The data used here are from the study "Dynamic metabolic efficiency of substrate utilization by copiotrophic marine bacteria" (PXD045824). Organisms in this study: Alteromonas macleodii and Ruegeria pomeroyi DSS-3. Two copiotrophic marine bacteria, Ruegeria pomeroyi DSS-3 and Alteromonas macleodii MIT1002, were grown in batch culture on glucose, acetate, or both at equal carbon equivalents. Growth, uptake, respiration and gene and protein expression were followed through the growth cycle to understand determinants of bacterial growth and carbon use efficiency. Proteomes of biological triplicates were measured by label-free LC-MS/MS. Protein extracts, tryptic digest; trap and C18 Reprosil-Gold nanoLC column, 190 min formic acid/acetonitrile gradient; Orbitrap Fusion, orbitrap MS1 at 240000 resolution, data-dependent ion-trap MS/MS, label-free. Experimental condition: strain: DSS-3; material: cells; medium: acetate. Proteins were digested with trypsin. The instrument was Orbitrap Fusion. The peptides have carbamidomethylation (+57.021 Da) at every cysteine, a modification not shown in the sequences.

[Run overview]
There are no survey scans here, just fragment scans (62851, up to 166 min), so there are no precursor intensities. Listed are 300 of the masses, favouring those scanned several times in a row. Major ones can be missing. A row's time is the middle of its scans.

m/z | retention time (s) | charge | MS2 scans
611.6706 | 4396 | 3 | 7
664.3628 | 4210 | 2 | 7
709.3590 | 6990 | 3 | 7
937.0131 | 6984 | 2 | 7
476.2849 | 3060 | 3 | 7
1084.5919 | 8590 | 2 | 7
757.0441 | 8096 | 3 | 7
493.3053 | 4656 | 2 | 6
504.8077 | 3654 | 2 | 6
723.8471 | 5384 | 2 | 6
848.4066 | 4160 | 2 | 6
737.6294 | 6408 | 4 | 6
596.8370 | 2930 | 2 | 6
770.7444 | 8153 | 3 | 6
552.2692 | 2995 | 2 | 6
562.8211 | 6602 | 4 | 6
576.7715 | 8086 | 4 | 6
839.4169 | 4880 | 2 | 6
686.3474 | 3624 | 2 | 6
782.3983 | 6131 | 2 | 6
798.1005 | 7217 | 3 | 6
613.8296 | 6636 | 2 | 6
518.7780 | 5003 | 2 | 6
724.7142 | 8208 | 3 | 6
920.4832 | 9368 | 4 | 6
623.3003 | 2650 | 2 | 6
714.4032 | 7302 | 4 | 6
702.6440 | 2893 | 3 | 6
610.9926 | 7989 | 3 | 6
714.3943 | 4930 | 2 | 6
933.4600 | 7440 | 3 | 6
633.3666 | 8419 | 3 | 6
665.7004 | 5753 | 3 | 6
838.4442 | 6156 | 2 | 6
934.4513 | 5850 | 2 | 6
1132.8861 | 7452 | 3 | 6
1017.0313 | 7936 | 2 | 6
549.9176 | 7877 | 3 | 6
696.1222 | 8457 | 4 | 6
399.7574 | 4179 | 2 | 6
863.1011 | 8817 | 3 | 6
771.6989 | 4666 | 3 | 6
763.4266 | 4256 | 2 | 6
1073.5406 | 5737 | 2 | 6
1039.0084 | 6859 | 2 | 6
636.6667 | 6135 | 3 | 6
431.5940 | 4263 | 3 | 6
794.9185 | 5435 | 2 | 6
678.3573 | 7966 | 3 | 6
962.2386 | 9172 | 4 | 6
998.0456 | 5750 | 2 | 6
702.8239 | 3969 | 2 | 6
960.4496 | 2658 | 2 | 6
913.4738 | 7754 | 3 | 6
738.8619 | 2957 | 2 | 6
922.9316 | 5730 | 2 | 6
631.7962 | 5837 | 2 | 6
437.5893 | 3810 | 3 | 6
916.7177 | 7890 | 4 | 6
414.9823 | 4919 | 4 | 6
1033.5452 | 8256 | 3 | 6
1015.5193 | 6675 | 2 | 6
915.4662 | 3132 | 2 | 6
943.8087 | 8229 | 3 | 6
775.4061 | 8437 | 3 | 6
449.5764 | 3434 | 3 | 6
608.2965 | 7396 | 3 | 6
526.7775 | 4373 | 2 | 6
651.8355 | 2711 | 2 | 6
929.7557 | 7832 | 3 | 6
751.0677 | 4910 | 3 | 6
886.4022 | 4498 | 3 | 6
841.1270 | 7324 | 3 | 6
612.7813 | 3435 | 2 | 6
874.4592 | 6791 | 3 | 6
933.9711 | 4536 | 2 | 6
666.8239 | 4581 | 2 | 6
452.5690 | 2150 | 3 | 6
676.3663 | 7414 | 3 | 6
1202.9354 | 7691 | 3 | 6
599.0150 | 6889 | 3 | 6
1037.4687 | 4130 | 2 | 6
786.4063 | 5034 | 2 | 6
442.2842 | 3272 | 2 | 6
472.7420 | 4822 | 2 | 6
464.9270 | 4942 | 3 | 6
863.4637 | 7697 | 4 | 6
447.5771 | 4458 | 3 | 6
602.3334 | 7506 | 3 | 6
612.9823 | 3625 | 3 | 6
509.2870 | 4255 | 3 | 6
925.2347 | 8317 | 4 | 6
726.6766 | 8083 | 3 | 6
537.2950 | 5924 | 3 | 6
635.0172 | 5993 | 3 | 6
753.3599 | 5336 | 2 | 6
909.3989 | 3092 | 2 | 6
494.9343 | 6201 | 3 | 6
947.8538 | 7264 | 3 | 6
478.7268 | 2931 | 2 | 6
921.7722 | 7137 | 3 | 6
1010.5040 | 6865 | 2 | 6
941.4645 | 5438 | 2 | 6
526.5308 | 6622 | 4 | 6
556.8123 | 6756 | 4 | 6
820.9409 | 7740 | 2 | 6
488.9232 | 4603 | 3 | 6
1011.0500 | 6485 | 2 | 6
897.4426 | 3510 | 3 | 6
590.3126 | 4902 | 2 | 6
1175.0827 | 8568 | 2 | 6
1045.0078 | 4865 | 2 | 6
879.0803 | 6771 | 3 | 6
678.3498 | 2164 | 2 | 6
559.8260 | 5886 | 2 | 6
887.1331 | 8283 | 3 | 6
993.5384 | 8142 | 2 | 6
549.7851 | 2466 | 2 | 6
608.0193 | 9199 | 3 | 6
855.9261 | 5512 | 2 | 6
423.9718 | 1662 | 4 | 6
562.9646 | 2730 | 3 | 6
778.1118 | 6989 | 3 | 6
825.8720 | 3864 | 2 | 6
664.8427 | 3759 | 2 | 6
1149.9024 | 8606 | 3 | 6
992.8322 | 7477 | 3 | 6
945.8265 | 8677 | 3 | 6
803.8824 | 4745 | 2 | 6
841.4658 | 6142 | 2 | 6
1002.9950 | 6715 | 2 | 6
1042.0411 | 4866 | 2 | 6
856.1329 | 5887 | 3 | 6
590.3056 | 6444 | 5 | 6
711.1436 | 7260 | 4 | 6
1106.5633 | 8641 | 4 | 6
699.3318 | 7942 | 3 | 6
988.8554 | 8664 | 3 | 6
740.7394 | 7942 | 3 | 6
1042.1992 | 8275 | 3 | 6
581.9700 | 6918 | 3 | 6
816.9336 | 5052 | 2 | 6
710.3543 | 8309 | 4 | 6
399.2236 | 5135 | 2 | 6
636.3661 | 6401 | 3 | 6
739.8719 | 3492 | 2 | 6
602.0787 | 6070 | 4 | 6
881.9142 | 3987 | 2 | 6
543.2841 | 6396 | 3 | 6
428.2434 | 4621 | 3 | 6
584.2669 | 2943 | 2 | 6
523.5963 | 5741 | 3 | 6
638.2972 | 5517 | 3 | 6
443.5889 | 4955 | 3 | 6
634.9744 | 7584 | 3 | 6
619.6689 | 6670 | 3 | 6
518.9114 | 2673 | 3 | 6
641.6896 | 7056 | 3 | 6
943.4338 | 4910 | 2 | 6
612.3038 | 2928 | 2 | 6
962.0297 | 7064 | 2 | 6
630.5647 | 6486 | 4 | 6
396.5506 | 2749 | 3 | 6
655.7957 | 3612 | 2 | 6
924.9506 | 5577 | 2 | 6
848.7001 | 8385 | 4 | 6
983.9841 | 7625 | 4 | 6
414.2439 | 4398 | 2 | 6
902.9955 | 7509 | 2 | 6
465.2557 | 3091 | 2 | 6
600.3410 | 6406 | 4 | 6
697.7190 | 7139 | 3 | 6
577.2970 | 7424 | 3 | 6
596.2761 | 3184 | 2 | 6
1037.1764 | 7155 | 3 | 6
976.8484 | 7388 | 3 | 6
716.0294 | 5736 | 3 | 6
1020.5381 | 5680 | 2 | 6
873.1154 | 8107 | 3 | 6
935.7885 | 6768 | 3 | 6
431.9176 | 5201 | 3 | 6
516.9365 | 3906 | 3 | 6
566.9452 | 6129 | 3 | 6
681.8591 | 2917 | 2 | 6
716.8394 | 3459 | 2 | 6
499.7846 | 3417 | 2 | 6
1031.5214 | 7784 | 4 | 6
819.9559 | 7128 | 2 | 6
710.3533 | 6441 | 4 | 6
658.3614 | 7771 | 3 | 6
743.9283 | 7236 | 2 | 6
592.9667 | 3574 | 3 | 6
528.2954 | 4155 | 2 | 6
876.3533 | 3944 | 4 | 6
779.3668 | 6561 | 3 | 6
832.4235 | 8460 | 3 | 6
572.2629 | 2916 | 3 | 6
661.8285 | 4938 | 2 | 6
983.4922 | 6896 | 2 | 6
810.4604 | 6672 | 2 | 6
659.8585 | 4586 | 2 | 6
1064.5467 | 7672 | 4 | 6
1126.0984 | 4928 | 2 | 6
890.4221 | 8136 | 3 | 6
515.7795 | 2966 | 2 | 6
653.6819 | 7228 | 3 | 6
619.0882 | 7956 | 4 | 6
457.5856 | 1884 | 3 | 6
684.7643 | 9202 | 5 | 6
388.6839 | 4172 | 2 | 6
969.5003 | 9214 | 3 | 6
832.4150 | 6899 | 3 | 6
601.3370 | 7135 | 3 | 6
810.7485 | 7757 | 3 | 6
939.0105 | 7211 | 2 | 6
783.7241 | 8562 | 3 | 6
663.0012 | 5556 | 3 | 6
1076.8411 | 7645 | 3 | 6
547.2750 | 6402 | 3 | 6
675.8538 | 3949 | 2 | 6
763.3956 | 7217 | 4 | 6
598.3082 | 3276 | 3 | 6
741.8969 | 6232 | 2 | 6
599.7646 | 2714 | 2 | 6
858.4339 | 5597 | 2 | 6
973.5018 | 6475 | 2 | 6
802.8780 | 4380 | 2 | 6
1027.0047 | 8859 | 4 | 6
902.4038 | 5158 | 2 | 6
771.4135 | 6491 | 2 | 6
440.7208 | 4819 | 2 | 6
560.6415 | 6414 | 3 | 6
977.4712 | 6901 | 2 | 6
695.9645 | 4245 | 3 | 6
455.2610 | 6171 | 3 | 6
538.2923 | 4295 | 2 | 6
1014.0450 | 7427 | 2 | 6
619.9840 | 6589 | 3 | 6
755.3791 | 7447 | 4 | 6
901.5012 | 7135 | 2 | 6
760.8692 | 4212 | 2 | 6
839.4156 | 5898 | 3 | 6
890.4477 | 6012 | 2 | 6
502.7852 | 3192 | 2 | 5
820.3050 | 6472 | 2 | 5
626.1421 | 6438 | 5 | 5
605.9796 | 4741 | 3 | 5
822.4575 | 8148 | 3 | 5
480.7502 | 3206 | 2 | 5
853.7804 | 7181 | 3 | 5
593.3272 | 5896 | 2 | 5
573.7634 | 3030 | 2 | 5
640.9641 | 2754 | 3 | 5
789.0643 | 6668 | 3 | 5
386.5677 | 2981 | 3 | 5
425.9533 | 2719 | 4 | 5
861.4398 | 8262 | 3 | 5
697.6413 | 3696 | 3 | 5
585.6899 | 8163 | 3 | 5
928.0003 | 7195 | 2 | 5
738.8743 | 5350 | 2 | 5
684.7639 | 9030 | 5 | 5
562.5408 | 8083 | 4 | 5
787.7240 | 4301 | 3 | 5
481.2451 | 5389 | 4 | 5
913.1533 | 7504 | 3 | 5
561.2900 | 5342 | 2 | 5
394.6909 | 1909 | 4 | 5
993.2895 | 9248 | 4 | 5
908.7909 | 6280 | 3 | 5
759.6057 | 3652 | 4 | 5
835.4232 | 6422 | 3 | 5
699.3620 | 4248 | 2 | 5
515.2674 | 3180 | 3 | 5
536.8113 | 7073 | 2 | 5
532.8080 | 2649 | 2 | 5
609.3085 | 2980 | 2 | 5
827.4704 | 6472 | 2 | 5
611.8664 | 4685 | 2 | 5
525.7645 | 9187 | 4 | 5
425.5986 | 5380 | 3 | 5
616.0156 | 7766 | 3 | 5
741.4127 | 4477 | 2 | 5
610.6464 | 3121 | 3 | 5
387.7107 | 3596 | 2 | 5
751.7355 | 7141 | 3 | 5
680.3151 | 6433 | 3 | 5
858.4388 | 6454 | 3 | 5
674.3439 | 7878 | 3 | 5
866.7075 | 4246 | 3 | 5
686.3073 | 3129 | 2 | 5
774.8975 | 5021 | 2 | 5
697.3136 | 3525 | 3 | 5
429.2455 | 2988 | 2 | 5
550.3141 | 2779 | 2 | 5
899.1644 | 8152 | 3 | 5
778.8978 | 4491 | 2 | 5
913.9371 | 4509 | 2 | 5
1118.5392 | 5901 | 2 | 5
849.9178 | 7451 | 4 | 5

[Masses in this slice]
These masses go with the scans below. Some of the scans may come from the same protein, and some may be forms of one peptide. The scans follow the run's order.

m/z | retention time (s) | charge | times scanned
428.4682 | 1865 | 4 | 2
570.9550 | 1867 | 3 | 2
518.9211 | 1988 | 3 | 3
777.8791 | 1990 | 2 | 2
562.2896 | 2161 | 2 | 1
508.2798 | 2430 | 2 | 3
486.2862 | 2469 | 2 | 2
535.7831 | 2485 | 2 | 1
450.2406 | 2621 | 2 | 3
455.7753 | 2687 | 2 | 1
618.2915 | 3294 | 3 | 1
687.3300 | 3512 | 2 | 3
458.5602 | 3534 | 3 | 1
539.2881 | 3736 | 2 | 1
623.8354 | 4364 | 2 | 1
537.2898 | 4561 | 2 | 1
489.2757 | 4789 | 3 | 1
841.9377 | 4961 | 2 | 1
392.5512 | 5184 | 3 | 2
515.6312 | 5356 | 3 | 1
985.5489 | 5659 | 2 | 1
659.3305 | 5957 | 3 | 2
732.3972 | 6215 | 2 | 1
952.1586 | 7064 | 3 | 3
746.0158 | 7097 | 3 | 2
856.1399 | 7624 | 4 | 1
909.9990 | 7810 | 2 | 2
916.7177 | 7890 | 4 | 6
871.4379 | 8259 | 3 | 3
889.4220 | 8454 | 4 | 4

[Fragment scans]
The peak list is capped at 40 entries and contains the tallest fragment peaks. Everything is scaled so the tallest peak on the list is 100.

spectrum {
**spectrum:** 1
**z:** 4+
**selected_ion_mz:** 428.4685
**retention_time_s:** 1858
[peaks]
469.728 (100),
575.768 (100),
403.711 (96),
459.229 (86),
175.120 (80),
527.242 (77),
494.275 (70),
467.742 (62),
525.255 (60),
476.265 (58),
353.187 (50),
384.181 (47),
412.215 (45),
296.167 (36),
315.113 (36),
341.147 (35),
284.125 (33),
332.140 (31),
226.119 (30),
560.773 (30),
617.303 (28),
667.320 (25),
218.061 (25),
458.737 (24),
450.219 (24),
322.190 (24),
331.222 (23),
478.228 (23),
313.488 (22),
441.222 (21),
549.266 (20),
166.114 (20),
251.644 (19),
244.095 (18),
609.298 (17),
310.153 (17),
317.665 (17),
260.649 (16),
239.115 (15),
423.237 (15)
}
Assignments: 175.120 -> y1; 331.222 -> y2; 166.114 -> y2^2; 317.665 -> y5^2; 353.187 -> y6^2; 403.711 -> y7^2; 467.742 -> y8^2; 525.255 -> y9^2; 560.773 -> y10^2; 609.298 -> y11^2; 322.190 -> b3; 423.237 -> b4; 494.275 -> b5; 296.167 -> b6^2; 617.303 -> y5-17; 458.737 -> y8-18^2; 459.229 -> y8-17^2; 476.265 -> b5-18; 239.115 -> int HT; 244.095 -> int DQ; 284.125 -> int PAD; 310.153 -> int AHT
Proposed sequence: LAHTAPADQTASSERR [near certain]

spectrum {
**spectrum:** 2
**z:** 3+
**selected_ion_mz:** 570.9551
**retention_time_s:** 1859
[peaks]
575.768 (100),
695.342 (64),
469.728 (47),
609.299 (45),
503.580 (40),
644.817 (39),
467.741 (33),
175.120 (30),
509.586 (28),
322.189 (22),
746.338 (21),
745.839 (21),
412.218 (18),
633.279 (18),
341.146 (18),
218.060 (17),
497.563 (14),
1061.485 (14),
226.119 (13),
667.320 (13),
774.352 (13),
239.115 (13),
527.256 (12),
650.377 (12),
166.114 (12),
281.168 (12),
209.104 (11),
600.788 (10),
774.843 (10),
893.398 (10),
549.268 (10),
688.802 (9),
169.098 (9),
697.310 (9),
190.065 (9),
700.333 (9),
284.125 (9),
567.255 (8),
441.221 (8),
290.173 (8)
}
Assignments: no ion series assigned
Proposed sequence: no confident match

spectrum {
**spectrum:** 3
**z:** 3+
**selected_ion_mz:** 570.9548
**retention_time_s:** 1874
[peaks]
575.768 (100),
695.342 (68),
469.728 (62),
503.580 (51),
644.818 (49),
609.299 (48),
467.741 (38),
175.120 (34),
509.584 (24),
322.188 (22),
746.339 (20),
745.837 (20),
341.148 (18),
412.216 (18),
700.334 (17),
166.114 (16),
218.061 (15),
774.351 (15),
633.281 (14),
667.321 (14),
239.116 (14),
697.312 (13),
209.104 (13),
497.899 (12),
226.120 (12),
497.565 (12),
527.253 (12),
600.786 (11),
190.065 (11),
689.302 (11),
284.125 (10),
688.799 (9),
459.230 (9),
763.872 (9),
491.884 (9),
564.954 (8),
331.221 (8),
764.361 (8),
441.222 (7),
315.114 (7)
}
The same neutral mass as scan 1, in a different charge state and at about the same time. Shared peaks include that scan's b3, y1, y2, y2^2, y8^2 and y11^2.
Assignments: 175.120 -> y1; 331.221 -> y2; 166.114 -> y2^2; 467.741 -> y8^2; 609.299 -> y11^2; 644.818 -> y12^2; 695.342 -> y13^2; 763.872 -> y14^2; 509.584 -> y14^3; 322.188 -> b3; 459.230 -> y8-17^2; 600.786 -> y11-17^2; 564.954 -> precursor-18^3; 284.125 -> int PAD
Proposed sequence: LAHTAPADQTASSERR [very likely]

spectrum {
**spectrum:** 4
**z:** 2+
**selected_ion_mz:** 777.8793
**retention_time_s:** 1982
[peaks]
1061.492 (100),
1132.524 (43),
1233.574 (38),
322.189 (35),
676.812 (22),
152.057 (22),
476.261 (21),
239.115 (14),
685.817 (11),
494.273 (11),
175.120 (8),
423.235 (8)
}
Against scan 3, the neutral mass is about 156.10 Da lighter. The peaks in common include that scan's b3 and y1. Shifted by that mass, divided by the ion's charge: that scan's y14^2 to 685.817 (y13^2 here).
Assignments: 175.120 -> y1; 1061.492 -> y10; 1132.524 -> y11; 1233.574 -> y12; 685.817 -> y13^2; 322.189 -> b3; 423.235 -> b4; 494.273 -> b5; 676.812 -> y13-18^2; 476.261 -> b5-18; 239.115 -> int HT
Proposed sequence: LAHTAPADQTASSER [very likely]

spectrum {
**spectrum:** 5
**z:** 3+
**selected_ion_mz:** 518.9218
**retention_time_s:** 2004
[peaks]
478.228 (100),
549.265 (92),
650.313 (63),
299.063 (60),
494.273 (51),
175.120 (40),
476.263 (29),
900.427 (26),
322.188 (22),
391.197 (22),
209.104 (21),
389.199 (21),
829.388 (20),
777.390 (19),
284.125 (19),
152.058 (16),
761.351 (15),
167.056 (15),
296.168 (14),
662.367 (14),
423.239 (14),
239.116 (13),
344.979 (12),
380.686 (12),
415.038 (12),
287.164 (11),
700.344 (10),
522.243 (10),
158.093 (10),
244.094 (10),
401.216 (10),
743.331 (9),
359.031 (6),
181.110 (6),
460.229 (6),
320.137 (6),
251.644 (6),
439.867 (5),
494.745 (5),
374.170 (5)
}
The same neutral mass as scan 4, at another charge and at about the same time. Shared peaks include scan 4's b3, b4, b5 and y1.
Assignments: 175.120 -> y1; 391.197 -> y3; 478.228 -> y4; 549.265 -> y5; 650.313 -> y6; 322.188 -> b3; 423.239 -> b4; 494.273 -> b5; 296.168 -> b6^2; 662.367 -> b7; 777.390 -> b8; 389.199 -> b8^2; 158.093 -> y1-17; 374.170 -> y3-17; 761.351 -> y7-17; 380.686 -> y7-18^2; 522.243 -> y10-18^2; 476.263 -> b5-18; 287.164 -> b6-18^2; 494.745 -> b10-18^2; 181.110 -> int AH-28; 209.104 -> int AH; 239.116 -> int HT; 244.094 -> int DQ; 284.125 -> int PAD
Proposed sequence: LAHTAPADQTASSER [near certain]

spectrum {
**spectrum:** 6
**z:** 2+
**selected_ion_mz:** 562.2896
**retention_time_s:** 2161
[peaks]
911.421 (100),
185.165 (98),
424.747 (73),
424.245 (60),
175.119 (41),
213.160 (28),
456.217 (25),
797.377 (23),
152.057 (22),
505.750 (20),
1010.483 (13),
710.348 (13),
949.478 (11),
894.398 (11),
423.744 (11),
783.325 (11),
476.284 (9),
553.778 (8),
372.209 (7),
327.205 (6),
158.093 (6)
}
Assignments: 911.421 -> y7; 456.217 -> y7^2; 1010.483 -> y8; 505.750 -> y8^2; 213.160 -> b2; 894.398 -> y7-17; 797.377 -> b7-17; 185.165 -> a2; 553.778 -> precursor-17^2
Proposed sequence: LVDQDSRYK [very likely]

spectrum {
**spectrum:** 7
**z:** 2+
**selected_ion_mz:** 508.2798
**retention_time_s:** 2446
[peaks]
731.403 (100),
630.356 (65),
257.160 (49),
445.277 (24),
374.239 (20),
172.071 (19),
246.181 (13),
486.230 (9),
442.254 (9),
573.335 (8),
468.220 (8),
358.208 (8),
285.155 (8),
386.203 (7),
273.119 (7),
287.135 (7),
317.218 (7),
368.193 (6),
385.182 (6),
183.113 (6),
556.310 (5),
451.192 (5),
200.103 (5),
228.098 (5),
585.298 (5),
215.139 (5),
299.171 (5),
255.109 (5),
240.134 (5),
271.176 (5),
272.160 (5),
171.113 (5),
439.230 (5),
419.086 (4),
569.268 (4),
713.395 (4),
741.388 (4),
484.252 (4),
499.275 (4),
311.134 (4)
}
Assignments: 246.181 -> y2; 317.218 -> y3; 374.239 -> y4; 445.277 -> y5; 573.335 -> y6; 630.356 -> y7; 731.403 -> y8; 172.071 -> b3; 285.155 -> b4; 386.203 -> b5; 556.310 -> y6-17; 713.395 -> y8-18; 442.254 -> y10-18^2; 368.193 -> b5-18; 257.160 -> a4; 358.208 -> a5; 499.275 -> precursor-18^2; 171.113 -> int GL; 200.103 -> int QA; 215.139 -> int LT; 272.160 -> int GLT; 287.135 -> int TGQ; 299.171 -> int AGAV
Proposed sequence: GGGLTGQAGAVK [near certain]

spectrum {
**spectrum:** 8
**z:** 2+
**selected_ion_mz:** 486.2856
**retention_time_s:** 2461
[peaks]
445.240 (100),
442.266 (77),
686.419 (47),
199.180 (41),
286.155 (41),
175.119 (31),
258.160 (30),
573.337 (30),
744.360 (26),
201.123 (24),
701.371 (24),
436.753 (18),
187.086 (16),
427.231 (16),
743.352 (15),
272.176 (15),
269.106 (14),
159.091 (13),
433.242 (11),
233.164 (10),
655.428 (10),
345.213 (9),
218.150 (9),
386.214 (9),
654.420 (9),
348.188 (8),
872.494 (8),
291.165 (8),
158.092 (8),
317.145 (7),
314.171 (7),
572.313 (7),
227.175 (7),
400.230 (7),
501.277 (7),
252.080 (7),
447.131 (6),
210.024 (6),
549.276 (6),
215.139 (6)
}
Assignments: 291.165 -> y3; 348.188 -> y4; 445.240 -> y5; 573.337 -> y6; 686.419 -> y7; 872.494 -> y8; 436.753 -> y8^2; 286.155 -> b2; 427.231 -> y5-18; 258.160 -> a2; 159.091 -> imm. W
Proposed sequence: VWIKPGSGK [near certain]

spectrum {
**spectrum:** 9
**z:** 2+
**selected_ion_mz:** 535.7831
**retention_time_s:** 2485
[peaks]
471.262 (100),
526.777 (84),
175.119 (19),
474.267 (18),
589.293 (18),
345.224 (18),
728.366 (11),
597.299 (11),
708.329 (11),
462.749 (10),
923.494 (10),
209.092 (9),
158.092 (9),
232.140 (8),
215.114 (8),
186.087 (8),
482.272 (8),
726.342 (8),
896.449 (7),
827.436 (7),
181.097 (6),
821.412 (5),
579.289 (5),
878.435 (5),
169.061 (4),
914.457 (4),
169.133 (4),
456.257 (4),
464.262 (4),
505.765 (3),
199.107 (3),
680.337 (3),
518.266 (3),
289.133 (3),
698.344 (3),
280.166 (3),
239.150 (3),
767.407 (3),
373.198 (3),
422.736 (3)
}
Assignments: 175.119 -> y1; 232.140 -> y2; 345.224 -> y3; 474.267 -> y4; 589.293 -> y5; 373.198 -> y6^2; 422.736 -> y7^2; 471.262 -> y8^2; 482.272 -> b4; 597.299 -> b5; 726.342 -> b6; 896.449 -> b8; 158.092 -> y1-17; 215.114 -> y2-17; 456.257 -> y4-18; 728.366 -> y6-17; 827.436 -> y7-17; 462.749 -> y8-17^2; 209.092 -> b2-18; 464.262 -> b4-18; 579.289 -> b5-18; 708.329 -> b6-18; 821.412 -> b7-18; 878.435 -> b8-18; 199.107 -> a2; 698.344 -> a6; 526.777 -> precursor-18^2
Proposed sequence: EPVRDELGR [near certain]

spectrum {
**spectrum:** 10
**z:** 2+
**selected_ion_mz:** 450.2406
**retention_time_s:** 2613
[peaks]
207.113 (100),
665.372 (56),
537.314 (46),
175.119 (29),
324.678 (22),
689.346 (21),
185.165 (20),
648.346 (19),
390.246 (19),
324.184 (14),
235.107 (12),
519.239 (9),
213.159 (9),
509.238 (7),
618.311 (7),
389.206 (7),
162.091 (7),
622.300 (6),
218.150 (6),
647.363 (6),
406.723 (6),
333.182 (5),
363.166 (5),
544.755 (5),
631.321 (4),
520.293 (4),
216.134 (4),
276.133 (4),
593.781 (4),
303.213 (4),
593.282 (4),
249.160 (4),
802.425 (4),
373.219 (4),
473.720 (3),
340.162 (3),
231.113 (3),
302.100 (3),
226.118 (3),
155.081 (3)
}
Assignments: 175.119 -> y1; 303.213 -> y2; 390.246 -> y3; 537.314 -> y4; 665.372 -> y5; 406.723 -> y6^2; 235.107 -> b2; 363.166 -> b3; 373.219 -> y3-17; 647.363 -> y5-18; 648.346 -> y5-17; 324.184 -> y5-18^2; 324.678 -> y5-17^2; 207.113 -> a2; 216.134 -> int SK; 276.133 -> int FQ
Proposed sequence: SFQFSKR [near certain]

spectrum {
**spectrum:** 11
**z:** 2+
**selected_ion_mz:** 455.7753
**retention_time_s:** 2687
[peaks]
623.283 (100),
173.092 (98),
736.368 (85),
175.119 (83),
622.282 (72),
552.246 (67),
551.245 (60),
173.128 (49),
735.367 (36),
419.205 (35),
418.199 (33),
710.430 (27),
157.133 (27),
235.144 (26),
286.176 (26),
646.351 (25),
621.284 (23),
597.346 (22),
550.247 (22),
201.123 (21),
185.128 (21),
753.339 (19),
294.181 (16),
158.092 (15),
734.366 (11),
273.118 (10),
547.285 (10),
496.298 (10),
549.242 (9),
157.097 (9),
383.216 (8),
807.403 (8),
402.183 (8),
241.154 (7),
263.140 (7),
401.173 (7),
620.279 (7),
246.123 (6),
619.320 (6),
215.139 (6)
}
Assignments: 175.119 -> y1; 383.216 -> y3; 496.298 -> y4; 597.346 -> y5; 710.430 -> y6; 201.123 -> b2; 158.092 -> y1-17; 173.128 -> a2; 286.176 -> int TIA
Proposed sequence: TVITIAHR [near certain]

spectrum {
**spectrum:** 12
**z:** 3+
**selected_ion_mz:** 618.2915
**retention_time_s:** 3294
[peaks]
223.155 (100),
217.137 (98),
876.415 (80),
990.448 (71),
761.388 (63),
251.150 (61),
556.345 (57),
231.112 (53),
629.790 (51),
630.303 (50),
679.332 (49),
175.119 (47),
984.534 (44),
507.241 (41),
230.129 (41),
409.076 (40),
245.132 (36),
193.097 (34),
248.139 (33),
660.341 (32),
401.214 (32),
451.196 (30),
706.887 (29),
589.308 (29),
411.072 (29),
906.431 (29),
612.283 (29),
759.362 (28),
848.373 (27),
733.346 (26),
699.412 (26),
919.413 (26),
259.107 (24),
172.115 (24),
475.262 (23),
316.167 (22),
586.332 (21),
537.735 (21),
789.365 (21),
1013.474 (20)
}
Assignments: 175.119 -> y1; 475.262 -> y5; 589.308 -> y6; 660.341 -> y7; 761.388 -> y8; 876.415 -> y9; 1013.474 -> y10; 507.241 -> y10^2; 629.790 -> y13^2; 679.332 -> y14^2; 789.365 -> y16^2; 259.107 -> b2-17; 537.735 -> b10-18^2; 248.139 -> a2; 612.283 -> precursor-18^3
Proposed sequence: QFGYVGTSHDTANAASAR [near certain]
Further peaks fit a co-eluting peptide: MIAADAEDAATR, charge 2, m/z 617.79; its peaks: 245.132 -> b2; 316.167 -> b3; 733.346 -> y7; 848.373 -> y8; 919.413 -> y9; 990.448 -> y10

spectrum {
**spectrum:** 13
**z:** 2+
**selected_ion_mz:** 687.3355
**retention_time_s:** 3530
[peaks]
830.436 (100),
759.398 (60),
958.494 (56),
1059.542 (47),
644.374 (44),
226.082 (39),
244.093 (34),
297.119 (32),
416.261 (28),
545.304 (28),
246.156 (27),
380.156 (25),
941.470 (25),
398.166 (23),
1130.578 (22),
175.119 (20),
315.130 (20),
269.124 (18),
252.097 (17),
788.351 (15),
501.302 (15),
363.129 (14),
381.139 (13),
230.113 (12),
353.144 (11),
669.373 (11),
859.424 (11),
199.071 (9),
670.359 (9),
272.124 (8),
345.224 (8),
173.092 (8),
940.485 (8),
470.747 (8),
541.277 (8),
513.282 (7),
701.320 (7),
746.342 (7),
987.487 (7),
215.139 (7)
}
Assignments: 175.119 -> y1; 246.156 -> y2; 345.224 -> y3; 416.261 -> y4; 545.304 -> y5; 644.374 -> y6; 759.398 -> y7; 830.436 -> y8; 958.494 -> y9; 1059.542 -> y10; 1130.578 -> y11; 244.093 -> b2; 315.130 -> b3; 940.485 -> y9-18; 941.470 -> y9-17; 470.747 -> y9-18^2; 226.082 -> b2-18; 297.119 -> b3-18; 398.166 -> b4-18; 173.092 -> int AT; 230.113 -> int TQ
Proposed sequence: ENATQADVEAVAR [near certain]
Further peaks fit a co-eluting peptide: EAALQLEQENAR, charge 2, m/z 686.35; its peaks: 272.124 -> b3; 746.342 -> y6; 859.424 -> y7; 987.487 -> y8

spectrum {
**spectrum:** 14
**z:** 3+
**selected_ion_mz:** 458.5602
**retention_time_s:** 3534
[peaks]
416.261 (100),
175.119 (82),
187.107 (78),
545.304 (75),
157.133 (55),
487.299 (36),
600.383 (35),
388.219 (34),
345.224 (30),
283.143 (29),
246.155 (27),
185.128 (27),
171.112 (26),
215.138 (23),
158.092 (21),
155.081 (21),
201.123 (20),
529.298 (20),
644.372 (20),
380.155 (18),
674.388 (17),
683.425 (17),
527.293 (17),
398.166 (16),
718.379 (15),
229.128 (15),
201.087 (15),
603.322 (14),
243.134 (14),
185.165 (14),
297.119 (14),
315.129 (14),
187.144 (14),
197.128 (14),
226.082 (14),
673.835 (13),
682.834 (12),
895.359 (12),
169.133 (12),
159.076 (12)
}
Same neutral mass as scan 13, in a different charge state and at about the same time. Shared peaks include that scan's b3, y1, y2, y3, y4, y5 and y6.
Assignments: 175.119 -> y1; 246.155 -> y2; 345.224 -> y3; 416.261 -> y4; 545.304 -> y5; 644.372 -> y6; 315.129 -> b3; 158.092 -> y1-17; 229.128 -> y2-17; 527.293 -> y5-18; 226.082 -> b2-18; 297.119 -> b3-18; 398.166 -> b4-18; 171.112 -> int AV; 201.087 -> int EA
Proposed sequence: ENATQADVEAVAR [near certain]

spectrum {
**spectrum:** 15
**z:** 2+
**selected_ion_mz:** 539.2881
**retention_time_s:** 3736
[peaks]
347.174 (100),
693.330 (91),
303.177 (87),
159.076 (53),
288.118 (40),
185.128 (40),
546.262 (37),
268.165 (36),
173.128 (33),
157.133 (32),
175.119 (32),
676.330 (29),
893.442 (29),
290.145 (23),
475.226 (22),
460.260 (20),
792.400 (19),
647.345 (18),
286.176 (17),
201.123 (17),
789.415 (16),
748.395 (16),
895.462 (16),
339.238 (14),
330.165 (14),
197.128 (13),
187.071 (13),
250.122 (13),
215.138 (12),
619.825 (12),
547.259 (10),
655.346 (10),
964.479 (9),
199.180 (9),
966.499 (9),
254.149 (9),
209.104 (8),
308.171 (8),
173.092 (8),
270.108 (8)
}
Assignments: 175.119 -> y1; 303.177 -> y2; 475.226 -> y4; 546.262 -> y5; 693.330 -> y6; 792.400 -> y7; 893.442 -> y8; 964.479 -> y9; 185.128 -> b2; 286.176 -> b3; 268.165 -> b3-18; 157.133 -> a2; 173.092 -> int AT; 173.128 -> int TV-28; 201.123 -> int TV
Proposed sequence: LATVFAGDQR [near certain]

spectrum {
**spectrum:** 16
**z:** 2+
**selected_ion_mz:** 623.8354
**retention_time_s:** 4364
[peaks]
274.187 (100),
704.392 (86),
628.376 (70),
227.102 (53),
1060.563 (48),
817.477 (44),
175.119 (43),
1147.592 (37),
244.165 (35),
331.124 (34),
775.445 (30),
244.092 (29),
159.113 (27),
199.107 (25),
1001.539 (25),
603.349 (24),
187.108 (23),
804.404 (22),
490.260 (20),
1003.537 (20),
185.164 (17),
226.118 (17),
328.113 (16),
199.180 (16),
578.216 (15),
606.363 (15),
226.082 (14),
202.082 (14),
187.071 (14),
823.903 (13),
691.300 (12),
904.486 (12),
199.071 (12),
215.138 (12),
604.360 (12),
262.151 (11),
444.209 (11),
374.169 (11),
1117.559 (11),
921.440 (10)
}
Assignments: 175.119 -> y1; 274.187 -> y2; 490.260 -> y4; 603.349 -> y5; 704.392 -> y6; 817.477 -> y7; 1003.537 -> y9; 1060.563 -> y10; 1147.592 -> y11; 187.108 -> b2; 226.118 -> b3-18; 159.113 -> a2; 187.071 -> int GE; 202.082 -> int SGG; 215.138 -> int IT; 226.082 -> int GGE-18; 244.092 -> int GGE; 331.124 -> int SGGE
Proposed sequence: VSGGEITLTDVR [near certain]

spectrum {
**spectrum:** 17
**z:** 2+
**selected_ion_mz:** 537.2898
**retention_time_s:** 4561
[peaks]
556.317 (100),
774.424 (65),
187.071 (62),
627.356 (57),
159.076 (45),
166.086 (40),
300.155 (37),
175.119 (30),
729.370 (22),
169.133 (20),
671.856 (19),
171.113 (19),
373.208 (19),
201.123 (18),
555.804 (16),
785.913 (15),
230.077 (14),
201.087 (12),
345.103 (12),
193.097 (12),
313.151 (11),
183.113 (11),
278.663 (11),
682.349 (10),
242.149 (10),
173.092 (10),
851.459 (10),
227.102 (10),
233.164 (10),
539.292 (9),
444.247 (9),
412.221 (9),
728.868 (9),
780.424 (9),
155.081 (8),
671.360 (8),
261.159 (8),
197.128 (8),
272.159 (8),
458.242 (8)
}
Assignments: 175.119 -> y1; 556.317 -> y5; 278.663 -> y5^2; 627.356 -> y6; 774.424 -> y7; 187.071 -> b2; 300.155 -> b3; 539.292 -> y5-17; 159.076 -> a2; 272.159 -> a3; 169.133 -> int PV-28; 197.128 -> int PV; 233.164 -> int LF-28; 261.159 -> int LF
Proposed sequence: DALFAPVGQR [near certain]

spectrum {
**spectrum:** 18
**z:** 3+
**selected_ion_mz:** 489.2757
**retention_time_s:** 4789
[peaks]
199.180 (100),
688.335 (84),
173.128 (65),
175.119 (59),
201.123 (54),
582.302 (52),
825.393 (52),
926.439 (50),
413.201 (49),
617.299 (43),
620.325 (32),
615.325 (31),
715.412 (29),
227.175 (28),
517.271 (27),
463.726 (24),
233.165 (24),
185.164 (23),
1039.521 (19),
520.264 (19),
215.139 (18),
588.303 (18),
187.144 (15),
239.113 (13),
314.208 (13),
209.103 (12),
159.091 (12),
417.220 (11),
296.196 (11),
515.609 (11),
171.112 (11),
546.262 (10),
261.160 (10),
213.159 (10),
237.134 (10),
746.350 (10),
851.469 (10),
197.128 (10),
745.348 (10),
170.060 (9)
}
Assignments: 175.119 -> y1; 417.220 -> y3; 546.262 -> y4; 617.299 -> y5; 688.335 -> y6; 825.393 -> y7; 413.201 -> y7^2; 926.439 -> y8; 463.726 -> y8^2; 1039.521 -> y9; 520.264 -> y9^2; 620.325 -> y11^2; 227.175 -> b2; 314.208 -> b3; 296.196 -> b3-18; 199.180 -> a2; 173.128 -> int LS-28; 187.144 -> int LT-28; 197.128 -> int LT-18; 201.123 -> int LS; 209.103 -> int HA; 215.139 -> int LT; 239.113 -> int TH
Proposed sequence: LLSILTHAAEQNR [near certain]

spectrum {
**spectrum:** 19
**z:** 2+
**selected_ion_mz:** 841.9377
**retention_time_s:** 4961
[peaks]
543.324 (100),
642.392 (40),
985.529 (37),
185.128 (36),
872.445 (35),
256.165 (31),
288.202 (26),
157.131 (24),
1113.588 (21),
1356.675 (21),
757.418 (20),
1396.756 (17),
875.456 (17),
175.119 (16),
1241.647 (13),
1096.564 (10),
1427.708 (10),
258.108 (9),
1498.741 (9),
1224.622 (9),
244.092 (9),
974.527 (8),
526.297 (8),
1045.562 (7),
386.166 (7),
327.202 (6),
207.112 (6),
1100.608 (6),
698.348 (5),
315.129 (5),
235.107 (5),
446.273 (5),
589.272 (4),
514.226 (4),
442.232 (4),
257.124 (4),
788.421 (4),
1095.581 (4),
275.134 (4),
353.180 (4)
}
Assignments: 175.119 -> y1; 288.202 -> y2; 446.273 -> y4; 543.324 -> y5; 642.392 -> y6; 757.418 -> y7; 872.445 -> y8; 985.529 -> y9; 1113.588 -> y10; 1241.647 -> y11; 1356.675 -> y12; 1427.708 -> y13; 1498.741 -> y14; 185.128 -> b2; 256.165 -> b3; 327.202 -> b4; 442.232 -> b5; 698.348 -> b7; 526.297 -> y5-17; 1095.581 -> y10-18; 1096.564 -> y10-17; 1224.622 -> y11-17; 157.131 -> a2; 244.092 -> int DQ; 257.124 -> int QQ; 258.108 -> int AAD; 315.129 -> int ADQ; 386.166 -> int AADQ
Proposed sequence: AIAADQQLDDVPGTLR [near certain]

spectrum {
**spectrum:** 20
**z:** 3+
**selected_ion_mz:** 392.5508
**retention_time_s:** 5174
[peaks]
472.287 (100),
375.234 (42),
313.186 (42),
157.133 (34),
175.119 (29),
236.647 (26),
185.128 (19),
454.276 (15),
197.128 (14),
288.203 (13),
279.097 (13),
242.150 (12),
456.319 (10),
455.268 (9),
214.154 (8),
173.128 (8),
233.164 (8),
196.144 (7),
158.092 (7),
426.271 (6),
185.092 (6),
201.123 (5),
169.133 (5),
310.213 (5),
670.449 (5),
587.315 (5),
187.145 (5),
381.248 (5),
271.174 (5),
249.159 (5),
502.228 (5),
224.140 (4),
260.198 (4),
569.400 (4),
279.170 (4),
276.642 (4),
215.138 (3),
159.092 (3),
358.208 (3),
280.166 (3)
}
Assignments: 175.119 -> y1; 288.203 -> y2; 375.234 -> y3; 472.287 -> y4; 236.647 -> y4^2; 587.315 -> y5; 185.128 -> b2; 313.186 -> b3; 426.271 -> b4; 158.092 -> y1-17; 271.174 -> y2-17; 358.208 -> y3-17; 454.276 -> y4-18; 157.133 -> a2; 173.128 -> int SL-28; 185.092 -> int PS; 201.123 -> int SL; 214.154 -> int LQ-28; 242.150 -> int LQ; 279.097 -> int YD
Proposed sequence: ALQLYDPSLR [near certain]

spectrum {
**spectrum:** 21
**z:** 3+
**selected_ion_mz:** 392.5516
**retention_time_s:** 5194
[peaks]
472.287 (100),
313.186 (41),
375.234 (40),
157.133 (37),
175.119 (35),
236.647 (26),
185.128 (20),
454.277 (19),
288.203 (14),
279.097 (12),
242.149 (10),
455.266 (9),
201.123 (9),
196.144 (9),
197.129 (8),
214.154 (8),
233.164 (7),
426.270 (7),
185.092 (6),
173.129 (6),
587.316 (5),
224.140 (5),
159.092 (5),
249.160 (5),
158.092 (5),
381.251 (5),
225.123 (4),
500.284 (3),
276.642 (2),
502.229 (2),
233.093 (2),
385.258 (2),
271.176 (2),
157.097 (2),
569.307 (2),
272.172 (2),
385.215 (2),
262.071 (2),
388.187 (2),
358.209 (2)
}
The same precursor as scan 20 and at about the same time. The peaks in common include that scan's b3, b4, y1, y2, y3, y4, y4^2 and y5.
Assignments: 175.119 -> y1; 288.203 -> y2; 375.234 -> y3; 472.287 -> y4; 236.647 -> y4^2; 587.316 -> y5; 185.128 -> b2; 313.186 -> b3; 426.270 -> b4; 158.092 -> y1-17; 271.176 -> y2-17; 358.209 -> y3-17; 454.277 -> y4-18; 569.307 -> y5-18; 157.133 -> a2; 157.097 -> int PS-28; 173.129 -> int SL-28; 185.092 -> int PS; 201.123 -> int SL; 214.154 -> int LQ-28; 242.149 -> int LQ; 279.097 -> int YD
Proposed sequence: ALQLYDPSLR [near certain]

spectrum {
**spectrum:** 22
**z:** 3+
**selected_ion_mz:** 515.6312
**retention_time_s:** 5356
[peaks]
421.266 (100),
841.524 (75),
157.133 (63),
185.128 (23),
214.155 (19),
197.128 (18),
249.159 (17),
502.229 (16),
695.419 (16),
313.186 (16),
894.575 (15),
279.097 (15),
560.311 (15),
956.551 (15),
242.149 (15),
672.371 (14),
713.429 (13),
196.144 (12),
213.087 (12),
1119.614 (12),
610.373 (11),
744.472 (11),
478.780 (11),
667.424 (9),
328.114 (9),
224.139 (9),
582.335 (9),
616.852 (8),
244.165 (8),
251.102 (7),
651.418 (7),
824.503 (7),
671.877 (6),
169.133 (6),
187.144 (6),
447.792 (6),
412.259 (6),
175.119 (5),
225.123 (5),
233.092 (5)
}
Relative to scan 21, the neutral mass is about 369.24 Da heavier. Shared peaks include scan 21's b2 and b3. Shifted by that mass, divided by the ion's charge: scan 21's y3 to 744.472 (y7 here), y4 to 841.524 (y8 here), y4^2 to 421.266 (y8^2 here), y5 to 956.551 (y9 here).
Assignments: 744.472 -> y7; 841.524 -> y8; 421.266 -> y8^2; 956.551 -> y9; 478.780 -> y9^2; 1119.614 -> y10; 560.311 -> y10^2; 616.852 -> y11^2; 185.128 -> b2; 313.186 -> b3; 824.503 -> y8-17; 412.259 -> y8-18^2; 671.877 -> y12-18^2; 672.371 -> y12-17^2; 157.133 -> a2; 213.087 -> int DP; 214.155 -> int LQ-28; 242.149 -> int LQ; 251.102 -> int YD-28; 279.097 -> int YD; 582.335 -> int PSLRGA
Proposed sequence: ALQLYDPSLRGALK [very likely]

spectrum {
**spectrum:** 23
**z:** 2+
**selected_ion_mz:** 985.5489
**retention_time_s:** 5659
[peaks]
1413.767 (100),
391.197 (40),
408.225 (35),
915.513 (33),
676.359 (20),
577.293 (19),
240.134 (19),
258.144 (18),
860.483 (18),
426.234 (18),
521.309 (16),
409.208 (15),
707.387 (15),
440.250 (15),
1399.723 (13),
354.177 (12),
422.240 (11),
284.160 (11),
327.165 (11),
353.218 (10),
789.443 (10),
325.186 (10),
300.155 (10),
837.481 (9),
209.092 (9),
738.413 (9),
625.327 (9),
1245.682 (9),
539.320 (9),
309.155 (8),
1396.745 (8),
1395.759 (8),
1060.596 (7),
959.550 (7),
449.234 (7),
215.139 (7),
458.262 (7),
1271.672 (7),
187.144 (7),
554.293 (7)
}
Assignments: 449.234 -> y5; 577.293 -> y7; 676.359 -> y8; 789.443 -> y9; 860.483 -> y10; 959.550 -> y11; 1060.596 -> y12; 1245.682 -> y14; 1413.767 -> y16; 707.387 -> y16^2; 258.144 -> b3; 458.262 -> b5; 1395.759 -> y16-18; 1396.745 -> y16-17; 240.134 -> b3-18; 353.218 -> b4-18; 440.250 -> b5-18; 539.320 -> b6-18; 187.144 -> int TL-28; 215.139 -> int TL; 284.160 -> int SVP; 325.186 -> int VPAG; 354.177 -> int PAGQ; 554.293 -> int PAGQTV
Proposed sequence: GVTLSVPAGQTVAIVGATGSGK [near certain]

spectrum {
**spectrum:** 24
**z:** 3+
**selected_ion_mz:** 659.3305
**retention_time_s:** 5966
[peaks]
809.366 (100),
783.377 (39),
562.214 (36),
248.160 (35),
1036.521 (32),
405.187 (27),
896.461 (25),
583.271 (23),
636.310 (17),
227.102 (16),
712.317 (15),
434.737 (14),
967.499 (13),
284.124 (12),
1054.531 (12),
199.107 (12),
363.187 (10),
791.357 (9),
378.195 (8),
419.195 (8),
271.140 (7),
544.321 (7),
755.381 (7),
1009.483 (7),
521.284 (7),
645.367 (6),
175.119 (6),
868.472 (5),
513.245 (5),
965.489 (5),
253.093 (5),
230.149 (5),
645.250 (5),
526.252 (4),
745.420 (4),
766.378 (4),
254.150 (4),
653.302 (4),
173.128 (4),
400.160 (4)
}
Assignments: 248.160 -> y2; 363.187 -> y3; 526.252 -> y4; 583.271 -> y5; 712.317 -> y6; 809.366 -> y7; 405.187 -> y7^2; 1009.483 -> y9; 271.140 -> b3; 521.284 -> b5; 636.310 -> b6; 783.377 -> b7; 896.461 -> b8; 967.499 -> b9; 1054.531 -> b10; 230.149 -> y2-18; 791.357 -> y7-18; 1036.521 -> b10-18; 755.381 -> a7; 868.472 -> a8; 199.107 -> int PE-28; 227.102 -> int PE; 253.093 -> int HD; 284.124 -> int PEG; 400.160 -> int HDF; 513.245 -> int IHDF; 562.214 -> int PEGYD
Proposed sequence: AAQIHDFIASLPEGYDTK [near certain]

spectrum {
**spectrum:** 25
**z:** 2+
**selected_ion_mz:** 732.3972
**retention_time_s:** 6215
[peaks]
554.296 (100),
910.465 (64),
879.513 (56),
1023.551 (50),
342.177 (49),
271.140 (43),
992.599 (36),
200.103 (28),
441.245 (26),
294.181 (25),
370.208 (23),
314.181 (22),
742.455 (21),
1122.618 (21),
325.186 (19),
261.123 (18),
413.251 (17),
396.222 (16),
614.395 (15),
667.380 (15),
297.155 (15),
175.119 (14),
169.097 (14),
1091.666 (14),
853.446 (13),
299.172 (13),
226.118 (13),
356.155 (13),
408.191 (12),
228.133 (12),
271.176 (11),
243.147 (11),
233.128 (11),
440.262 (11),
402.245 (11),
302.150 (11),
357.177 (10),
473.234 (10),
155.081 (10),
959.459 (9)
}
Assignments: 294.181 -> y2; 554.296 -> y4; 667.380 -> y5; 853.446 -> y7; 910.465 -> y8; 1023.551 -> y9; 1122.618 -> y10; 271.140 -> b4; 342.177 -> b5; 441.245 -> b6; 243.147 -> a4; 314.181 -> a5; 413.251 -> a6; 200.103 -> int AAG; 228.133 -> int GAV; 233.128 -> int PY-28; 261.123 -> int PY; 299.172 -> int AGAV; 357.177 -> int IGGE; 408.191 -> int PYF
Proposed sequence: AAAGAVIGGELPYFK [near certain]

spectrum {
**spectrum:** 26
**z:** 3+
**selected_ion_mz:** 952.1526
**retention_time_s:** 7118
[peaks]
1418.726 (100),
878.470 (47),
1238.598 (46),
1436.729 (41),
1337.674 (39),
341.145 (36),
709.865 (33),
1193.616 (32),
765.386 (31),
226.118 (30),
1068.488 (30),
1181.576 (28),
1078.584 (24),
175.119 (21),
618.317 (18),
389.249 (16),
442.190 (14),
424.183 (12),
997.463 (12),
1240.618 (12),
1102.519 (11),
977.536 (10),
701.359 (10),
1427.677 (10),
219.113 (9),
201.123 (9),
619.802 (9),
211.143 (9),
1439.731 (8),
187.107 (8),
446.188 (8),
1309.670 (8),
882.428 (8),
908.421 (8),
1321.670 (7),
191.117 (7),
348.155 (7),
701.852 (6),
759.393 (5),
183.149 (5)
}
Assignments: 175.119 -> y1; 389.249 -> y3; 618.317 -> y5; 765.386 -> y6; 878.470 -> y7; 977.536 -> y8; 1078.584 -> y9; 1193.616 -> y10; 1321.670 -> y11; 1418.726 -> y12; 709.865 -> y12^2; 759.393 -> y13^2; 882.428 -> b8; 997.463 -> b9; 1068.488 -> b10; 1181.576 -> b11; 1238.598 -> b12; 619.802 -> b12^2; 1337.674 -> b13; 1436.729 -> b14; 701.359 -> y12-17^2; 187.107 -> a2; 1309.670 -> a13; 201.123 -> int VT; 226.118 -> int PQ; 341.145 -> int PQD; 442.190 -> int PQDT
Proposed sequence: DVTQTSLHDAIGVVPQDTVLFNDTIR [near certain]

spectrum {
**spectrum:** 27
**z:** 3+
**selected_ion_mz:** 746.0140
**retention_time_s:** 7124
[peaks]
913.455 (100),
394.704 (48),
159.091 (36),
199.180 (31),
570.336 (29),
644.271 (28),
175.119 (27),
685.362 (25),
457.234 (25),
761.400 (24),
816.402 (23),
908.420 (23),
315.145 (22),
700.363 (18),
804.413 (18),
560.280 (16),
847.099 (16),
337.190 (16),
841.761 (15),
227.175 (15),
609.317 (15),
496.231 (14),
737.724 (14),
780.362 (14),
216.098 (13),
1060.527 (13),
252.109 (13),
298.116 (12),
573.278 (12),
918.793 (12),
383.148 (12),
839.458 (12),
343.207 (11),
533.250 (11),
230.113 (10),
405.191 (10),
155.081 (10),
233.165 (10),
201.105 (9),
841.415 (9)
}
Assignments: 175.119 -> y1; 343.207 -> y3; 570.336 -> y5; 685.362 -> y6; 816.402 -> y7; 913.455 -> y8; 457.234 -> y8^2; 1060.527 -> y9; 405.191 -> b3; 533.250 -> b4; 155.081 -> int PG; 230.113 -> int TQ; 315.145 -> int WQ; 644.271 -> int PGMTQE; 159.091 -> imm. W
Proposed sequence: FAWQPGMTQEFPMDINPAR [near certain]

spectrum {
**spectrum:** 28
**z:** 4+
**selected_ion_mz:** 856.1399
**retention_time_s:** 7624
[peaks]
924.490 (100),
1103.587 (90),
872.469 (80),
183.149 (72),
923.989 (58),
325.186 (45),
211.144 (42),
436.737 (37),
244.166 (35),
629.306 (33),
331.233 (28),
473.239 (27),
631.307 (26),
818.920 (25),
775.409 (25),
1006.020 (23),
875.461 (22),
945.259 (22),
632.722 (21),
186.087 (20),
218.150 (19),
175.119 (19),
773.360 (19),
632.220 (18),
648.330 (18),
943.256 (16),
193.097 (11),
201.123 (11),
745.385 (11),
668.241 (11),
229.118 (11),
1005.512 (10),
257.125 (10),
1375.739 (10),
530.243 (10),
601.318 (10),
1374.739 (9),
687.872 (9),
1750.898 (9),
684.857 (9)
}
Assignments: no ion series assigned
Proposed sequence: unknown

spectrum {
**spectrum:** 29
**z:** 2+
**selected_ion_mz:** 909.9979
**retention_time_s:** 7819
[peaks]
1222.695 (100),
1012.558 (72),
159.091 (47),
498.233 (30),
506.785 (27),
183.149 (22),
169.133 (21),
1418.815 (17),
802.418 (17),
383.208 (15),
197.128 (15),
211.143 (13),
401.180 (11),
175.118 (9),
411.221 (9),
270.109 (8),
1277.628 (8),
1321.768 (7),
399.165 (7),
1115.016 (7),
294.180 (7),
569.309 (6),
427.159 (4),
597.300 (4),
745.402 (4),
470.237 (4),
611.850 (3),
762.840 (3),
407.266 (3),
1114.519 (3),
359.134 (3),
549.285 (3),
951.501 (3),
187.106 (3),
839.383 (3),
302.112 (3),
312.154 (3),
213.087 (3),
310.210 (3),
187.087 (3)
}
Assignments: 175.118 -> y1; 549.285 -> y5; 745.402 -> y7; 802.418 -> y8; 1012.558 -> y10; 506.785 -> y10^2; 1222.695 -> y12; 611.850 -> y12^2; 1321.768 -> y13; 1418.815 -> y14; 401.180 -> b3; 498.233 -> b4; 597.300 -> b5; 187.106 -> a2; 470.237 -> a4; 569.309 -> a5; 169.133 -> int PV-28; 183.149 -> int PI-28; 197.128 -> int PV; 211.143 -> int PI; 294.180 -> int PVP; 302.112 -> int DW; 310.210 -> int VPI; 383.208 -> int WPV; 399.165 -> int DWP; 407.266 -> int PVPI; 159.091 -> imm. W
Proposed sequence: VDWPVPIPIGPVGVSMR [near certain]

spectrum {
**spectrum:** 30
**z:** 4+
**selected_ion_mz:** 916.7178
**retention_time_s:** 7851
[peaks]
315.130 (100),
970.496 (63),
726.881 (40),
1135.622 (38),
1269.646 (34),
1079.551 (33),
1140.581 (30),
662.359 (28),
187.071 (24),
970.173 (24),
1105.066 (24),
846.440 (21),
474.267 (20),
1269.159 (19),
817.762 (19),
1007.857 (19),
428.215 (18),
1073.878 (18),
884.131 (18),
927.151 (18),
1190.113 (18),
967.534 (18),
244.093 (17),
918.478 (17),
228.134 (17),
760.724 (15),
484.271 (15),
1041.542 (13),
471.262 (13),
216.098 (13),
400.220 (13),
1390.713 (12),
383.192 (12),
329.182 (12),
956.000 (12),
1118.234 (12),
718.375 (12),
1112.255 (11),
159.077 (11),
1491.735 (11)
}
Assignments: 474.267 -> y4; 471.262 -> y8^2; 662.359 -> y11^2; 726.881 -> y12^2; 1105.066 -> y20^2; 1140.581 -> y21^2; 760.724 -> y21^3; 1190.113 -> y22^2; 1269.159 -> y24^2; 846.440 -> y24^3; 884.131 -> y25^3; 927.151 -> y26^3; 1007.857 -> y28^3; 1041.542 -> y29^3; 1079.551 -> y30^3; 187.071 -> b2; 315.130 -> b3; 428.215 -> b4; 718.375 -> y12-17^2; 159.077 -> a2; 400.220 -> a4; 216.098 -> int NT; 228.134 -> int IN; 244.093 -> int DQ; 329.182 -> int INT
Proposed sequence: ADQINTLEELSAVAGLESLAADEPREPVRDELGR [toss-up]; ADQINTLEELSAVAGLETVAADEPREPVRDELGR [toss-up]

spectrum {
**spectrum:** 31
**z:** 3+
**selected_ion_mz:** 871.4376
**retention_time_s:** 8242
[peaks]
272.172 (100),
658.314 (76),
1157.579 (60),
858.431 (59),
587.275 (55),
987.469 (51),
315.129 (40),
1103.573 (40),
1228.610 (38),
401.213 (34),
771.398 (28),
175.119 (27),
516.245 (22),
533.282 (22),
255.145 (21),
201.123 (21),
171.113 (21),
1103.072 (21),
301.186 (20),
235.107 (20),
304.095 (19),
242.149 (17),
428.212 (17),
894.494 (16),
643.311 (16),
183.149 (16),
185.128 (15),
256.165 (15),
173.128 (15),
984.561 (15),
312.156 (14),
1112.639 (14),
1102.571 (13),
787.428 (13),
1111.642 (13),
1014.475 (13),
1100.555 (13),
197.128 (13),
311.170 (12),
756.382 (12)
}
Assignments: 175.119 -> y1; 272.172 -> y2; 401.213 -> y3; 516.245 -> y4; 587.275 -> y5; 658.314 -> y6; 771.398 -> y7; 858.431 -> y8; 987.469 -> y9; 1100.555 -> y10; 1157.579 -> y11; 1228.610 -> y12; 315.129 -> b3; 428.212 -> b4; 643.311 -> b6; 756.382 -> b7; 1014.475 -> b9; 255.145 -> y2-17; 171.113 -> int AV; 173.128 -> int LS-28; 185.128 -> int LA; 201.123 -> int LS; 242.149 -> int QI; 256.165 -> int LAA
Proposed sequence: ADQINTLEELSAVAGLESLAADEPR [near certain]

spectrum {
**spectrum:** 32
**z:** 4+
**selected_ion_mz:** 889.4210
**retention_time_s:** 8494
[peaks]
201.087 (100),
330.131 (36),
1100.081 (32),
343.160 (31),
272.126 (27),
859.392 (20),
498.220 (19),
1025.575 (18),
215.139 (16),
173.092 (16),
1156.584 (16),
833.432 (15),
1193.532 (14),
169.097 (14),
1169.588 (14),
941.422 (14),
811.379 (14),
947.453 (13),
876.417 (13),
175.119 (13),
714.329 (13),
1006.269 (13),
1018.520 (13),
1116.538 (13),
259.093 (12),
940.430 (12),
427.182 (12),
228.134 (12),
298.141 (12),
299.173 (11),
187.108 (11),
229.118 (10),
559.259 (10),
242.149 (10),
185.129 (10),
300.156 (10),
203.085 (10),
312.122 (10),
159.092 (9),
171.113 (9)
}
Assignments: no ion series assigned
Proposed sequence: unknown

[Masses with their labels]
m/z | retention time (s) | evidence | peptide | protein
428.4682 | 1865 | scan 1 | LAHTAPADQTASSERR | ABC transporter, ATP-binding/permease protein (Q5LQZ7)
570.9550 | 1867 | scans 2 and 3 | LAHTAPADQTASSERR | ABC transporter, ATP-binding/permease protein (Q5LQZ7)
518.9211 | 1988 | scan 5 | LAHTAPADQTASSER | ABC transporter, ATP-binding/permease protein (Q5LQZ7)
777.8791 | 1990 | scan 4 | LAHTAPADQTASSER | ABC transporter, ATP-binding/permease protein (Q5LQZ7)
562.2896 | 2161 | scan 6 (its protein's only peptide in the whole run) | LVDQDSRYK | Thioredoxin (A0AB36FU08) (rests on one peptide)
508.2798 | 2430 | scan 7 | GGGLTGQAGAVK | rspI
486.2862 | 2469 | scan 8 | VWIKPGSGK | rspI
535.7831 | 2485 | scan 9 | EPVRDELGR | rspI
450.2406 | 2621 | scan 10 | SFQFSKR | rspI
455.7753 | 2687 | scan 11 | TVITIAHR | ABC transporter, ATP-binding/permease protein (Q5LQZ7)
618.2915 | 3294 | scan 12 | QFGYVGTSHDTANAASAR | Transcriptional regulator, LacI family (Q5LKX0)
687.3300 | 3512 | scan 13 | ENATQADVEAVAR | ABC transporter, ATP-binding/permease protein (Q5LQZ7)
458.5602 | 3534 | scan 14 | ENATQADVEAVAR | ABC transporter, ATP-binding/permease protein (Q5LQZ7)
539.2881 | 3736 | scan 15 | LATVFAGDQR | Transcriptional regulator, LacI family (Q5LKX0)
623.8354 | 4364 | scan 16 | VSGGEITLTDVR | ABC transporter, ATP-binding/permease protein (Q5LQZ7)
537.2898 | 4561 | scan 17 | DALFAPVGQR | ABC transporter, ATP-binding/permease protein (Q5LQZ7)
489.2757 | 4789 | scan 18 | LLSILTHAAEQNR | dctD-2
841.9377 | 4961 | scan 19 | AIAADQQLDDVPGTLR | dctD-2
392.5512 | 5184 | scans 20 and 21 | ALQLYDPSLR | rspI
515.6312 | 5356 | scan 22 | ALQLYDPSLRGALK | rspI
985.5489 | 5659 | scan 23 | GVTLSVPAGQTVAIVGATGSGK | ABC transporter, ATP-binding/permease protein (Q5LQZ7)
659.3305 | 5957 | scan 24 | AAQIHDFIASLPEGYDTK | ABC transporter, ATP-binding/permease protein (Q5LQZ7)
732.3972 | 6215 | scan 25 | AAAGAVIGGELPYFK | phaA
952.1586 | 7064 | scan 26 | DVTQTSLHDAIGVVPQDTVLFNDTIR | ABC transporter, ATP-binding/permease protein (Q5LQZ7)
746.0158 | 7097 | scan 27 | FAWQPGMTQEFPMDINPAR | phaA
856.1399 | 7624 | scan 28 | not assigned | -
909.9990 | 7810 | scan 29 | VDWPVPIPIGPVGVSMR | Transcriptional regulator, LysR family (Q5LPG9)
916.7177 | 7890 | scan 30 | ADQINTLEELSAVAGLESLAADEPREPVRDELGR (only a guess) | rspI, if the peptide is right
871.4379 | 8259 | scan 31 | ADQINTLEELSAVAGLESLAADEPR | rspI
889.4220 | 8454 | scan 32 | not assigned | -

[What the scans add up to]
- Scans 1, 3, 4, 5, 11, 13, 14, 16, 17, 23, 24 and 26: 9 peptides of ABC transporter, ATP-binding/permease protein (SPO2335, Q5LQZ7). These scans cover residues 5-20, 107-116, 361-372, 384-405, 432-457, 465-495 and 553-560 of its 609 residues.
- Scans 7, 8, 9, 10, 20, 21, 22 and 31: 7 peptides of Small ribosomal subunit protein uS9 (rspI, Q5LSS4). These scans cover residues 2-35, 49-57, 99-110, 116-129 and 154-160 of its 160 residues. Scan 30 may belong here too.
- Scans 12 and 15: 2 peptides of Transcriptional regulator, LacI family (SPOA0259, Q5LKX0). These scans cover residues 62-71 and 191-208 of its 347 residues.
- Scans 18 and 19: 2 peptides of C4-dicarboxylate transport transcriptional regulatory protein DctD (dctD-2, Q5LKZ2). These scans cover residues 113-125 and 380-395 of its 446 residues.
- Scans 25 and 27: 2 peptides of PH adaption potassium efflux system protein PhaA (phaA, Q5LPF5). These scans cover residues 480-494 and 924-942 of its 969 residues.